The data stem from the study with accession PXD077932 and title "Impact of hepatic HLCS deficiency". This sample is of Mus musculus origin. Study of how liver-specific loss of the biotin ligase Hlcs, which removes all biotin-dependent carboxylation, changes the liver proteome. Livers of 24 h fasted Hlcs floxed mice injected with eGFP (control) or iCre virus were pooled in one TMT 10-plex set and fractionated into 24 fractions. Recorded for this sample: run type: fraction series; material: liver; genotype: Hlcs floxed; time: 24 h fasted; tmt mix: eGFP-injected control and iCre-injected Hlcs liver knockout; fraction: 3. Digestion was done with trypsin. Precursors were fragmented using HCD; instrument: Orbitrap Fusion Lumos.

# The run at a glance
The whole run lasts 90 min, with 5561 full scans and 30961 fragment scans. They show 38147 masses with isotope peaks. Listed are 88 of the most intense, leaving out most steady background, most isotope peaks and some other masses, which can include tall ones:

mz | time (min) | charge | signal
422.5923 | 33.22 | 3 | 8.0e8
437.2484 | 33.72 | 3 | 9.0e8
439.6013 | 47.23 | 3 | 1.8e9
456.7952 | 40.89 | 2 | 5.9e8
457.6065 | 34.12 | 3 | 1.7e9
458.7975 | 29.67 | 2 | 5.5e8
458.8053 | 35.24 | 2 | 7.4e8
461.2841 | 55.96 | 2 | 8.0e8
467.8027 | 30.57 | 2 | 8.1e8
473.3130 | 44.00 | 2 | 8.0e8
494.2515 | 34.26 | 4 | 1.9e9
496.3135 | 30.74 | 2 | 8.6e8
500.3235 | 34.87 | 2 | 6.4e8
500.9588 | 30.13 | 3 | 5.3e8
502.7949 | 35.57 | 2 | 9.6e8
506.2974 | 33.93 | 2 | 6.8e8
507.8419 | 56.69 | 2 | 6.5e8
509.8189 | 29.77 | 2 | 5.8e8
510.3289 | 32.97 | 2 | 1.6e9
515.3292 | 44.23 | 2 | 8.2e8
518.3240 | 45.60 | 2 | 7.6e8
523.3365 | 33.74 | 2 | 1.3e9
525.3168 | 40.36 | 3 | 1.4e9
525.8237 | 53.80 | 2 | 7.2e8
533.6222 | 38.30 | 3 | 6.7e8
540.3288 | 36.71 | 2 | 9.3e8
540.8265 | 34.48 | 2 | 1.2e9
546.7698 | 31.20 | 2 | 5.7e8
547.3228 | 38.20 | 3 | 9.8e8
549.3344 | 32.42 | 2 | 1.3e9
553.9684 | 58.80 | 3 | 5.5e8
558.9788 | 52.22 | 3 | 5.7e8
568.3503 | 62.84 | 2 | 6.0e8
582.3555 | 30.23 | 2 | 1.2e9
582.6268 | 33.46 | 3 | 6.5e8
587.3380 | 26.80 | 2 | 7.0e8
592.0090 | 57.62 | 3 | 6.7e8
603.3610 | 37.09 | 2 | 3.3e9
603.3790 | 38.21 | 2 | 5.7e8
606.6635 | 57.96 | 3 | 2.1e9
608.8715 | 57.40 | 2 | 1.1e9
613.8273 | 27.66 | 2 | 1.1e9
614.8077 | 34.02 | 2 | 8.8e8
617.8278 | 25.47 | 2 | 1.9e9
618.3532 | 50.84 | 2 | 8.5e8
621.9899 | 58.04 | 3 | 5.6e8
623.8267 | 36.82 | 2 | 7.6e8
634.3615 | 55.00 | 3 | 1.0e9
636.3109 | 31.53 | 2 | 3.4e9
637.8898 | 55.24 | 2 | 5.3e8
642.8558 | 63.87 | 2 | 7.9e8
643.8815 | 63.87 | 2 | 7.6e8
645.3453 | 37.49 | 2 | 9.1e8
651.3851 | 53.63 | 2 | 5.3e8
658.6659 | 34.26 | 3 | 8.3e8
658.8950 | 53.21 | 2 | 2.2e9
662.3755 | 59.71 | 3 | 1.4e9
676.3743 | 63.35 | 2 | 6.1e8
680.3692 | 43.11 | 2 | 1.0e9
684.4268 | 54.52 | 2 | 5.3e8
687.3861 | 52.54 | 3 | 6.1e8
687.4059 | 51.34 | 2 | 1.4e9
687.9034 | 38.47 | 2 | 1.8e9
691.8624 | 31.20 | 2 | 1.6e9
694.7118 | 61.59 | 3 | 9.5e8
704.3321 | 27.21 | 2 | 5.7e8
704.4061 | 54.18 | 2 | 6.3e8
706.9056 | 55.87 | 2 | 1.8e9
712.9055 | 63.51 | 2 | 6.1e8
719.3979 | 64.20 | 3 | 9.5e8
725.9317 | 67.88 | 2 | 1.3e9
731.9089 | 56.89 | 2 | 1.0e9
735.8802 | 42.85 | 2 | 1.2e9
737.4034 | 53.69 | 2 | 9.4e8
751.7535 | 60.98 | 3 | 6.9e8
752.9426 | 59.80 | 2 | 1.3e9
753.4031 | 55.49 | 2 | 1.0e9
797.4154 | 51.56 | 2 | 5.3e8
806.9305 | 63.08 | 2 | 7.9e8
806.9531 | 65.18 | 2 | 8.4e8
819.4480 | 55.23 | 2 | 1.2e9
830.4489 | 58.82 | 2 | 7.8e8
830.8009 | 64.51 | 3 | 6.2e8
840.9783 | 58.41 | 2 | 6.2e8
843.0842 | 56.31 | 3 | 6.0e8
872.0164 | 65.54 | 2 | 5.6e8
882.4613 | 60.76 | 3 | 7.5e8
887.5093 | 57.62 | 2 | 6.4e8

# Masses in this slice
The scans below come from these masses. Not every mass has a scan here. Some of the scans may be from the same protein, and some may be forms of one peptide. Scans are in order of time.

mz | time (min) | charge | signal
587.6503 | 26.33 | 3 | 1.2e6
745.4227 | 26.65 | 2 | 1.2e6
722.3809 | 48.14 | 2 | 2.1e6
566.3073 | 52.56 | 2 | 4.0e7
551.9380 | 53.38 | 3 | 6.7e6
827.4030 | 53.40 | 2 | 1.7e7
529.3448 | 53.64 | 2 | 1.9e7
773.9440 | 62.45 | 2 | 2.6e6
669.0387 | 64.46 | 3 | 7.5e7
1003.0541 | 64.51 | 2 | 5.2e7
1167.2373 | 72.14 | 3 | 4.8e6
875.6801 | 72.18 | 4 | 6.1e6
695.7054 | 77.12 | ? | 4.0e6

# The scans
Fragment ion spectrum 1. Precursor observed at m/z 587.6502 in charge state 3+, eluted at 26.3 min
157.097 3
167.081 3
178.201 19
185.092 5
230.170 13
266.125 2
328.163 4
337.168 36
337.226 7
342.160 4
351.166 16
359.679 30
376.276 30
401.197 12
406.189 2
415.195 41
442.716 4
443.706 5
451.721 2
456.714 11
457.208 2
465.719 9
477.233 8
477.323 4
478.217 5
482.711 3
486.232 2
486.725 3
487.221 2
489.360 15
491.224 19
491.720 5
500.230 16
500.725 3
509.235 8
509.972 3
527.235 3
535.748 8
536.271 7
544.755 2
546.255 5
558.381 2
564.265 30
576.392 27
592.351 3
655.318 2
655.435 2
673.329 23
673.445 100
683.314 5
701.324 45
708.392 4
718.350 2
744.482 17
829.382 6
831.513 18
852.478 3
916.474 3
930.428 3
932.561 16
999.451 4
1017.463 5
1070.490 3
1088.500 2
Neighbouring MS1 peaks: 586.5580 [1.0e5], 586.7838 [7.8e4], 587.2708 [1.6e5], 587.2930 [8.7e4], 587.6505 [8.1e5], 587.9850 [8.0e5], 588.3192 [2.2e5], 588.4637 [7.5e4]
Best candidate: (tmt)-SC(cam)SHQTSAPSLK(tmt) (prob. 99%)
From: Ras-related GTP-binding protein C (Rragc, Q99K70)
Fragment annotation: 157.10 int PS-CO, 167.08 int PS-H2O, 185.09 int PS, 230.17 cleaved tag, 266.13 int HQ, 337.23 y4^2, 342.16 b4-H2O^2, 351.17 b4^2, 376.28 y1, 406.19 b5-H2O^2, 415.20 b5^2, 456.71 b6-H2O^2, 457.21 b6-NH3^2, 465.72 b6^2, 477.23 b2, 489.36 y2, 500.23 b7-H2O^2, 500.73 b7-NH3^2, 509.24 b7^2, 535.75 b8-H2O^2, 536.27 a3, 544.76 b8^2, 546.26 b3-H2O, 558.38 y3-H2O, 564.27 b3, 576.39 y3, 655.44 y4-H2O, 673.33 a4, 673.45 y4, 683.31 b4-H2O, 701.32 b4, 744.48 y5, 829.38 b5, 831.51 y6, 930.43 b6, 932.56 y7, 999.45 b7-H2O, 1017.46 b7, 1070.49 b8-H2O, 1088.50 b8

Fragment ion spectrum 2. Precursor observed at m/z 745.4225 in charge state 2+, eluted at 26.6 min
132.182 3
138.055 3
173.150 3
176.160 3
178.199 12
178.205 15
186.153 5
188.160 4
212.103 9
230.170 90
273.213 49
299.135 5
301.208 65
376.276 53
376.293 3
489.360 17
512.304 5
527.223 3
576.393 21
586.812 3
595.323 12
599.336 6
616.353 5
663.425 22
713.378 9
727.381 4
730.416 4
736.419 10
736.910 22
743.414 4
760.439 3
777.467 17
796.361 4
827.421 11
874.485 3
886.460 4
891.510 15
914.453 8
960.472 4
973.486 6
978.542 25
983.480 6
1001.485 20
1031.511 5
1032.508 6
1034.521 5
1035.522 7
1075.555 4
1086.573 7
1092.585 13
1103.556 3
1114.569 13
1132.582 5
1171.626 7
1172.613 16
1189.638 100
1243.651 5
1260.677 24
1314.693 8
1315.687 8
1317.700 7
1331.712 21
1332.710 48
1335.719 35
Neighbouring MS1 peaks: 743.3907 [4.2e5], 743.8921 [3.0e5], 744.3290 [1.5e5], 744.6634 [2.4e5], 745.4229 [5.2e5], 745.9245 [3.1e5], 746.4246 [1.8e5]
Best candidate: (tmt)-APNSNNSSIK(tmt) (prob. 99%)
From: Mitochondrial inner membrane protein OXA1L (Oxa1l, Q8BGA9)
Fragment annotation: 212.10 int PN, 230.17 cleaved tag, 273.21 a1, 299.14 int PNS, 301.21 b1, 376.28 y1, 489.36 y2, 512.30 b3, 527.22 int PNSNN, 576.39 y3, 586.81 y9-NH3^2, 595.32 y9^2, 599.34 b4, 663.43 y4, 713.38 b5, 736.42 parent-H2O^2, 736.91 parent-NH3^2, 760.44 y5-NH3, 777.47 y5, 827.42 b6, 874.49 y6-NH3, 886.46 a7, 891.51 y6, 914.45 b7, 973.49 a8, 978.54 y7, 983.48 b8-H2O, 1001.49 b8, 1075.56 y8-NH3, 1086.57 a9, 1092.59 y8, 1114.57 b9, 1171.63 y9-H2O, 1172.61 y9-NH3, 1189.64 y9

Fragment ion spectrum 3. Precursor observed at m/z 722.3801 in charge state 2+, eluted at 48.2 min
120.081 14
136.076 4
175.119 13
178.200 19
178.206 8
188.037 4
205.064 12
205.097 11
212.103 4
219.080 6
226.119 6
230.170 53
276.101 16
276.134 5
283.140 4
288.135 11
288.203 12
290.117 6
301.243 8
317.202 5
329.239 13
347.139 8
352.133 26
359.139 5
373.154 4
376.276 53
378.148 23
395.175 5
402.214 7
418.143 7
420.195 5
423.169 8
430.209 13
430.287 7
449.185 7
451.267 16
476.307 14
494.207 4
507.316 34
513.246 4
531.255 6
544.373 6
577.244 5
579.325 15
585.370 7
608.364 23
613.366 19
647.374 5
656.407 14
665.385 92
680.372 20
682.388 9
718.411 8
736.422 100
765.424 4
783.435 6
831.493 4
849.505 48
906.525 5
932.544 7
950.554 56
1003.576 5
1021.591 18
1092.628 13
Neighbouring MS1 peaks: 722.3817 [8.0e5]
Best candidate: FGM(ox)AATLAGTMK(tmt) (prob. 99%)
From: Very long-chain specific acyl-CoA dehydrogenase, mitochondrial (Acadvl, P50544)
Fragment annotation: 120.08 F immonium, 205.06 int GM(ox), 205.10 b2, 219.08 int M(ox)A, 230.17 cleaved tag, 276.10 int GM(ox)A, 288.14 b3-CH4SO, 290.12 int M(ox)AA, 347.14 int GM(ox)AA, 352.13 b3, 376.28 y1, 395.18 a4, 423.17 b4, 430.21 b5-CH4SO, 494.21 b5, 507.32 y2, 531.26 b6-CH4SO, 577.24 b6-H2O, 608.36 y3, 647.37 y4-H2O, 665.39 y4, 718.41 y5-H2O, 736.42 y5, 831.49 y6-H2O, 849.51 y6, 932.54 y7-H2O, 950.55 y7, 1003.58 y8-H2O, 1021.59 y8, 1092.63 y9

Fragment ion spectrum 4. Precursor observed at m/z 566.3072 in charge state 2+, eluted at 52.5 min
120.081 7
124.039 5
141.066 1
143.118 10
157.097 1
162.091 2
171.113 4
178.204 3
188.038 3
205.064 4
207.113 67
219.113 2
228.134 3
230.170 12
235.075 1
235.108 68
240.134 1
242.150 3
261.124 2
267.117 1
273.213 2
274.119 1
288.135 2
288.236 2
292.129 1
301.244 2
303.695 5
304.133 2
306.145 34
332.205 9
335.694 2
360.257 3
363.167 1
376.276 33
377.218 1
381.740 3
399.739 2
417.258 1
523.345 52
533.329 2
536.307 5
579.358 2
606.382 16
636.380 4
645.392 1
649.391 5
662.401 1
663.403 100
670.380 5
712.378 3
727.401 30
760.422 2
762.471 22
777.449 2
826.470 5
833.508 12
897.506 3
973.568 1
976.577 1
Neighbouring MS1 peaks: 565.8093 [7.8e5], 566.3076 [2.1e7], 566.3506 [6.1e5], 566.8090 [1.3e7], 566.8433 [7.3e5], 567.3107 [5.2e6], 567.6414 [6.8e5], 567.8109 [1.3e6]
Best candidate: SFAVGM(ox)FK(tmt) (prob. 99%)
From: Very long-chain specific acyl-CoA dehydrogenase, mitochondrial (Acadvl, P50544)
Fragment annotation: 120.08 F immonium, 143.12 int AV-CO, 157.10 int VG, 171.11 int AV, 205.06 int GM(ox), 207.11 a2, 219.11 int FA, 228.13 int AVG, 230.17 cleaved tag, 235.11 b2, 288.14 b3-H2O, 304.13 int VGM(ox), 306.15 b3, 376.28 y1, 523.35 y2, 606.38 y3-CH4SO, 663.40 y4-CH4SO, 670.38 y3, 727.40 y4, 762.47 y5-CH4SO, 826.47 y5, 833.51 y6-CH4SO, 897.51 y6

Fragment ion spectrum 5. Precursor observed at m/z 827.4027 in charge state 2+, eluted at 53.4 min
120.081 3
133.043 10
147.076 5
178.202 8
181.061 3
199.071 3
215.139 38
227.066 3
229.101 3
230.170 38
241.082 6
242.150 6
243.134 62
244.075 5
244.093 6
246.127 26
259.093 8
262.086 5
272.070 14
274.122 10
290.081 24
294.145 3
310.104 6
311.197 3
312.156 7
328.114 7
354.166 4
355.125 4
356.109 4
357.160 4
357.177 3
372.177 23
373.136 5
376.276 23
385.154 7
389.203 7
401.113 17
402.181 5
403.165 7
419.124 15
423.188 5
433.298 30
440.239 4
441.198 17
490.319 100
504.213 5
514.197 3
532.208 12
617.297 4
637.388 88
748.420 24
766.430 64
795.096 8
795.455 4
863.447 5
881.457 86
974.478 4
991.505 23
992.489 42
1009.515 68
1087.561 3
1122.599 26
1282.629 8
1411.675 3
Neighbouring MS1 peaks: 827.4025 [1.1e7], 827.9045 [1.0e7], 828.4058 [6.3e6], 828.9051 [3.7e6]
Best candidate: LEEC(cam)IQDEFGGK(tmt) (prob. 99%)
From: Regulator of microtubule dynamics protein 2 (Rmdn2, Q8BSE0)
Fragment annotation: 120.08 F immonium, 133.04 C(cam) immonium, 215.14 a2, 230.17 cleaved tag, 241.08 int EE-H2O, 242.15 int IQ, 243.13 b2, 244.09 int QD, 246.13 int C(cam)I-CO, 259.09 int EE, 262.09 int EC(cam)-CO, 272.07 int EC(cam)-H2O, 274.12 int C(cam)I, 290.08 int EC(cam), 354.17 b3-H2O, 355.13 int QDE-H2O, 357.18 int IQD, 372.18 b3, 373.14 int QDE, 376.28 y1, 385.15 int EC(cam)I-H2O, 401.11 int EEC(cam)-H2O, 402.18 int C(cam)IQ, 403.17 int EC(cam)I, 419.12 int EEC(cam), 433.30 y2, 490.32 y3, 504.21 a4, 514.20 b4-H2O, 532.21 b4, 637.39 y4, 748.42 y5-H2O, 766.43 y5, 863.45 y6-H2O, 881.46 y6, 991.51 y7-H2O, 992.49 y7-NH3, 1009.52 y7, 1122.60 y8, 1282.63 y9, 1411.68 y10

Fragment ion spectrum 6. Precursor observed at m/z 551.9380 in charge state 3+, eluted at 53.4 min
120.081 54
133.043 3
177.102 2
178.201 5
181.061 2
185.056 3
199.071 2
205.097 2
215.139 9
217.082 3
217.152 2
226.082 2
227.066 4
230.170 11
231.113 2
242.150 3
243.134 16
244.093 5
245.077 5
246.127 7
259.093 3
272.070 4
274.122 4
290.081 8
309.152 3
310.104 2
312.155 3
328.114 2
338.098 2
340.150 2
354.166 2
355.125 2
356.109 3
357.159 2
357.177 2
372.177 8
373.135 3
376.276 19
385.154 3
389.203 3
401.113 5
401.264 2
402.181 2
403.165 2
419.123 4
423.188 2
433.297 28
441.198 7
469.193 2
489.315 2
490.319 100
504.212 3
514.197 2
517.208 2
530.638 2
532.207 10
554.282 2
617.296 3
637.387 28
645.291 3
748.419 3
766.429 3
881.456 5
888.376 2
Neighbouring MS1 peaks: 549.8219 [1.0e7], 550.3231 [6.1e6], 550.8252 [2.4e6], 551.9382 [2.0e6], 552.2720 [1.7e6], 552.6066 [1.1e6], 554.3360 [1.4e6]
Same neutral mass as scan 5, in a different charge state and at about the same time. Recurring here: scan 5's b3, b4, y1, y2, y3, y4, y5 and y6.
Best candidate: LEEC(cam)IQDEFGGK(tmt) (prob. 99%)
From: Regulator of microtubule dynamics protein 2 (Rmdn2, Q8BSE0)
Fragment annotation: 120.08 F immonium, 133.04 C(cam) immonium, 177.10 int FG-CO, 205.10 int FG, 215.14 a2, 217.08 int DE-CO, 217.15 y2^2, 227.07 int DE-H2O, 230.17 cleaved tag, 242.15 int IQ, 243.13 b2, 244.09 int QD, 245.08 int DE, 246.13 int C(cam)I-CO, 259.09 int EE, 272.07 int EC(cam)-H2O, 274.12 int C(cam)I, 290.08 int EC(cam), 354.17 b3-H2O, 355.13 int QDE-H2O, 357.18 int IQD, 372.18 b3, 373.14 int QDE, 376.28 y1, 385.15 int EC(cam)I-H2O, 401.11 int EEC(cam)-H2O, 402.18 int C(cam)IQ, 403.17 int EC(cam)I, 419.12 int EEC(cam), 433.30 y2, 490.32 y3, 504.21 a4, 514.20 b4-H2O, 517.21 int C(cam)IQD, 532.21 b4, 617.30 a5, 637.39 y4, 645.29 b5, 748.42 y5-H2O, 766.43 y5, 881.46 y6, 888.38 b7

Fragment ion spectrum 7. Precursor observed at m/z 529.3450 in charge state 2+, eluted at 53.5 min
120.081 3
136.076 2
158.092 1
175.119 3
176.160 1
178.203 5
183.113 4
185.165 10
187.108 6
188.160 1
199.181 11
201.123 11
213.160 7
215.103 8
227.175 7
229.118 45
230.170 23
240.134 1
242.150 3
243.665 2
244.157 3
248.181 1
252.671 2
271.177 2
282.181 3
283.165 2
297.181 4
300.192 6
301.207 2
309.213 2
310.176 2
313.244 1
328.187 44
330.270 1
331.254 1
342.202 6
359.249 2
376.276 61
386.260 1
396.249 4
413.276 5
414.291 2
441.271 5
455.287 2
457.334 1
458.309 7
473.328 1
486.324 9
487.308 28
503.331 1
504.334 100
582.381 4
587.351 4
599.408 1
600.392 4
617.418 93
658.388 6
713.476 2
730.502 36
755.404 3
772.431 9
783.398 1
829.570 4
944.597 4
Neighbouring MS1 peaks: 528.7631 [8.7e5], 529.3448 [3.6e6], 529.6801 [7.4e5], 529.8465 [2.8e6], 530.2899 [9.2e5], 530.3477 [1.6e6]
Best candidate: LDVLLQK(tmt) (prob. 99%)
From: Regulator of microtubule dynamics protein 2 (Rmdn2, Q8BSE0)
Fragment annotation: 185.17 int VL-CO, 187.11 int DV-CO, 199.18 int LL-CO, 201.12 a2, 213.16 int VL, 215.10 int DV, 227.18 int LL, 229.12 b2, 230.17 cleaved tag, 242.15 int LQ, 300.19 a3, 310.18 b3-H2O, 328.19 b3, 359.25 y1-NH3, 376.28 y1, 413.28 a4, 441.27 b4, 486.32 y2-H2O, 487.31 y2-NH3, 504.33 y2, 599.41 y3-H2O, 600.39 y3-NH3, 617.42 y3, 713.48 y4-NH3, 730.50 y4, 829.57 y5, 944.60 y6

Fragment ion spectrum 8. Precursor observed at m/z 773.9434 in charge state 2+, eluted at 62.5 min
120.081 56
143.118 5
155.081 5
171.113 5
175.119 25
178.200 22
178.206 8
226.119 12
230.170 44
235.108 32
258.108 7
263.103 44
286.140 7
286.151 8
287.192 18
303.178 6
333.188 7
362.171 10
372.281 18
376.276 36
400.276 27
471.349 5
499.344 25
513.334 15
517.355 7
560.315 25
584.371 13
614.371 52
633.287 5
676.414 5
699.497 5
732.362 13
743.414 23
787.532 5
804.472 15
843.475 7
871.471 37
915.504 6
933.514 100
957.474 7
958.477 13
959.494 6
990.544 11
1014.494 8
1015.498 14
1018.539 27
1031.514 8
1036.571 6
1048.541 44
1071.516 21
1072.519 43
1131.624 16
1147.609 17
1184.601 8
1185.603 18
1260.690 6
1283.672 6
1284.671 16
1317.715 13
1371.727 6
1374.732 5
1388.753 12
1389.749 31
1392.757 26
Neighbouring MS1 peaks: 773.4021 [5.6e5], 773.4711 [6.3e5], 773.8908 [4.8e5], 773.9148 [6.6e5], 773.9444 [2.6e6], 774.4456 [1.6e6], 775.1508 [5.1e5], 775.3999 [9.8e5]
Best candidate: (tmt)-GIVN(deam)EQFLLQR (prob. 99%)
From: Very long-chain specific acyl-CoA dehydrogenase, mitochondrial (Acadvl, P50544)
Fragment annotation: 120.08 F immonium, 175.12 y1, 230.17 cleaved tag, 258.11 int EQ, 286.15 y2-NH3, 287.19 b1, 303.18 y2, 372.28 a2, 400.28 b2, 471.35 a3, 499.34 b3, 614.37 b4, 676.41 y5, 743.41 b5, 804.47 y6, 843.48 a6, 871.47 b6, 915.50 y7-H2O, 933.51 y7, 990.54 a7, 1018.54 b7, 1031.51 y8-NH3, 1048.54 y8, 1131.62 b8, 1147.61 y9, 1260.69 y10

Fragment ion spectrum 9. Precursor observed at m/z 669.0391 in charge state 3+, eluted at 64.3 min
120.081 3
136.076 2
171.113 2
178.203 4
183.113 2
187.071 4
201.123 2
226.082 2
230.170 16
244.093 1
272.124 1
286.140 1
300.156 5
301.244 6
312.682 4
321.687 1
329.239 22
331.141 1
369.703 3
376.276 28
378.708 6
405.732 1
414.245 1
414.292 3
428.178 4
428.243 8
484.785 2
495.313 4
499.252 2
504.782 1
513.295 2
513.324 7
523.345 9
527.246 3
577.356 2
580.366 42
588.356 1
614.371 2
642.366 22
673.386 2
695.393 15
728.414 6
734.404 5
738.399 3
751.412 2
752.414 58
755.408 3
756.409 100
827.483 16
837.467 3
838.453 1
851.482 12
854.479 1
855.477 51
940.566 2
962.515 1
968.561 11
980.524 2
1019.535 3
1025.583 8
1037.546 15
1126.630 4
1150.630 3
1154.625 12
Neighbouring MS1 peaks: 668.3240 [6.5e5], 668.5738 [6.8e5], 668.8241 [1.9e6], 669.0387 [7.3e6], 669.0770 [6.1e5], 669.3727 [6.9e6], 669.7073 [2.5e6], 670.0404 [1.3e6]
Best candidate: (tmt)-VPSENVLGEVGDGFK(tmt) (prob. 99%)
From: Very long-chain specific acyl-CoA dehydrogenase, mitochondrial (Acadvl, P50544)
Fragment annotation: 120.08 F immonium, 171.11 int LG, 187.07 int GE, 226.08 int EN-H2O, 230.17 cleaved tag, 244.09 int EN, 272.12 int VGD, 286.14 int GEV, 300.16 int LGE, 301.24 a1, 329.24 b1, 376.28 y1, 428.18 int PSEN, 495.31 b3-H2O, 513.32 b3, 523.35 y2, 527.25 int PSENV, 580.37 y3, 614.37 a4, 642.37 b4, 695.39 y4, 728.41 a5, 734.40 y5-H2O, 738.40 b5-H2O, 752.41 y5, 756.41 b5, 827.48 a6, 837.47 b6-H2O, 838.45 b6-NH3, 851.48 y6, 855.48 b6, 940.57 a7, 962.52 y7-H2O, 968.56 b7, 980.52 y7, 1019.54 y8-H2O, 1025.58 b8, 1037.55 y8, 1126.63 a9, 1150.63 y9, 1154.63 b9

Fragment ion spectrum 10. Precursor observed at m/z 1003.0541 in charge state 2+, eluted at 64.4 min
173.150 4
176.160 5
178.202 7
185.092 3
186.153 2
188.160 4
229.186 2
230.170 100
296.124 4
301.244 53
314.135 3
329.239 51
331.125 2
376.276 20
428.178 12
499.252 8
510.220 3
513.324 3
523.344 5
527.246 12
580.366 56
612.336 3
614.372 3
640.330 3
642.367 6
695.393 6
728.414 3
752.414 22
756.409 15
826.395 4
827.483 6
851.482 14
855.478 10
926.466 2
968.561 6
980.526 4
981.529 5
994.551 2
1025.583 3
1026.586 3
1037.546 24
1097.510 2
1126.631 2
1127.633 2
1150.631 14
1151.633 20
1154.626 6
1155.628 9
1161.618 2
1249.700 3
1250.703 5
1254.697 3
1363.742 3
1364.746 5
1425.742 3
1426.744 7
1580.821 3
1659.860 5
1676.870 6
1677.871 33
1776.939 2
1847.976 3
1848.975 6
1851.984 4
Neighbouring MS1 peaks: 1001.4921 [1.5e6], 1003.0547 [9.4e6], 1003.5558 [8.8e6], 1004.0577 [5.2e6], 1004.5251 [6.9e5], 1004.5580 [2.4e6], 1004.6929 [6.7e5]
Same neutral mass as scan 9, at another charge and at about the same time. Shared peaks include scan 9's y2, y3, y4, y5, y6, y7, y8 and y9.
Best candidate: (tmt)-VPSENVLGEVGDGFK(tmt) (prob. 99%)
From: Very long-chain specific acyl-CoA dehydrogenase, mitochondrial (Acadvl, P50544)
Fragment annotation: 185.09 int PS, 230.17 cleaved tag, 296.12 int PSE-H2O, 301.24 a1, 314.14 int PSE, 329.24 b1, 331.13 int SEN, 376.28 y1, 428.18 int PSEN, 513.32 b3, 523.34 y2, 527.25 int PSENV, 580.37 y3, 614.37 a4, 640.33 int PSENVL, 642.37 b4, 695.39 y4, 728.41 a5, 752.41 y5, 756.41 b5, 827.48 a6, 851.48 y6, 855.48 b6, 968.56 b7, 980.53 y7, 981.53 y7 iso1, 1025.58 b8, 1026.59 b8 iso1, 1037.55 y8, 1126.63 a9, 1127.63 a9 iso1, 1150.63 y9, 1151.63 y9 iso1, 1154.63 b9, 1249.70 y10, 1363.74 y11, 1425.74 b12, 1676.87 y14

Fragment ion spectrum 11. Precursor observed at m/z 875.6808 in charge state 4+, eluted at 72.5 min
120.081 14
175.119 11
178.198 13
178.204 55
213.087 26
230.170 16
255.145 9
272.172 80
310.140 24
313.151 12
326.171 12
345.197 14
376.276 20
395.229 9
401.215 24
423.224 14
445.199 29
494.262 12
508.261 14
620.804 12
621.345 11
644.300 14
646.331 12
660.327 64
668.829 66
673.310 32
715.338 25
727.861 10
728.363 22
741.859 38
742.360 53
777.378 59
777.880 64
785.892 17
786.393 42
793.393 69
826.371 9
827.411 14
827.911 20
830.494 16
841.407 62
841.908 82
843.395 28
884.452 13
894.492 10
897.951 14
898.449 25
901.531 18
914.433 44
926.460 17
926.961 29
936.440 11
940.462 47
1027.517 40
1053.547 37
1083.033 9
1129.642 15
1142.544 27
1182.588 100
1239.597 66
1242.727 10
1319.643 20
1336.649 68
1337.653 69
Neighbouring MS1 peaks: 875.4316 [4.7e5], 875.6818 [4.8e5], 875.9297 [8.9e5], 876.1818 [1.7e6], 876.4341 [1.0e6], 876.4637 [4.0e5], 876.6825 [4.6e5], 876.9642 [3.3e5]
Best candidate: (tmt)-DYLGDFIEHYAQLGPSQPPDLAQAQDEPR (prob. 99%)
From: Transcriptional activator protein Pur-alpha (Pura, P42669)
Fragment annotation: 120.08 F immonium, 175.12 y1, 213.09 int PD, 230.17 cleaved tag, 255.15 y2-NH3, 272.17 y2, 310.14 int PPD, 313.15 int PSQ, 326.17 int PDL, 345.20 b1, 401.22 y3, 423.22 int PPDL, 494.26 int PPDLA, 508.26 b2, 621.35 b3, 644.30 y5, 660.33 b9^2, 668.83 y12^2, 715.34 y6, 741.86 b10^2, 742.36 b10^2 iso1, 777.38 b11^2, 777.88 b11^2 iso1, 793.39 b5, 826.37 y7-NH3, 841.41 b12^2, 841.91 b12^2 iso1, 843.40 y7, 897.95 b13^2, 898.45 b13^2 iso1, 914.43 y8, 926.46 b14^2, 926.96 b14^2 iso1, 940.46 b6, 1027.52 y9, 1053.55 b7, 1142.54 y10, 1182.59 b8, 1239.60 y11, 1319.64 b9, 1336.65 y12, 1337.65 y12 iso1

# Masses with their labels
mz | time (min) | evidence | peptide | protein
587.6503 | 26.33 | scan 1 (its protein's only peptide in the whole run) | (tmt)-SC(cam)SHQTSAPSLK(tmt) | Rragc (rests on one peptide)
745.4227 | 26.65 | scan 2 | (tmt)-APNSNNSSIK(tmt) | Oxa1l
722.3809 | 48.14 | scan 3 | FGM(ox)AATLAGTMK(tmt) | Acadvl
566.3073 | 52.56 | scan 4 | SFAVGM(ox)FK(tmt) | Acadvl
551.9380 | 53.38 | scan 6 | LEEC(cam)IQDEFGGK(tmt) | Rmdn2
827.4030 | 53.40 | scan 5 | LEEC(cam)IQDEFGGK(tmt) | Rmdn2
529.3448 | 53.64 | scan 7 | LDVLLQK(tmt) | Rmdn2
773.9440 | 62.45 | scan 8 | (tmt)-GIVN(deam)EQFLLQR | Acadvl
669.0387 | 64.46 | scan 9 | (tmt)-VPSENVLGEVGDGFK(tmt) | Acadvl
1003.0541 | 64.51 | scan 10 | (tmt)-VPSENVLGEVGDGFK(tmt) | Acadvl
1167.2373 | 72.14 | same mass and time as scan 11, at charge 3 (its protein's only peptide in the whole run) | (tmt)-DYLGDFIEHYAQLGPSQPPDLAQAQDEPR | Pura (rests on one peptide)
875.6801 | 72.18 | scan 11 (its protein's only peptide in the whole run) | (tmt)-DYLGDFIEHYAQLGPSQPPDLAQAQDEPR | Pura (rests on one peptide)
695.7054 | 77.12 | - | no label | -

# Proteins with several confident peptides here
- Scans 3, 4, 8, 9 and 10: 4 peptides of Very long-chain specific acyl-CoA dehydrogenase, mitochondrial (Acadvl, P50544). These scans cover residues 73-80, 318-332, 343-354 and 558-568 of its 656 residues.
- Scans 5, 6 and 7: 2 peptides of Regulator of microtubule dynamics protein 2 (Rmdn2, Q8BSE0). These scans cover residues 103-114 and 179-185 of its 410 residues.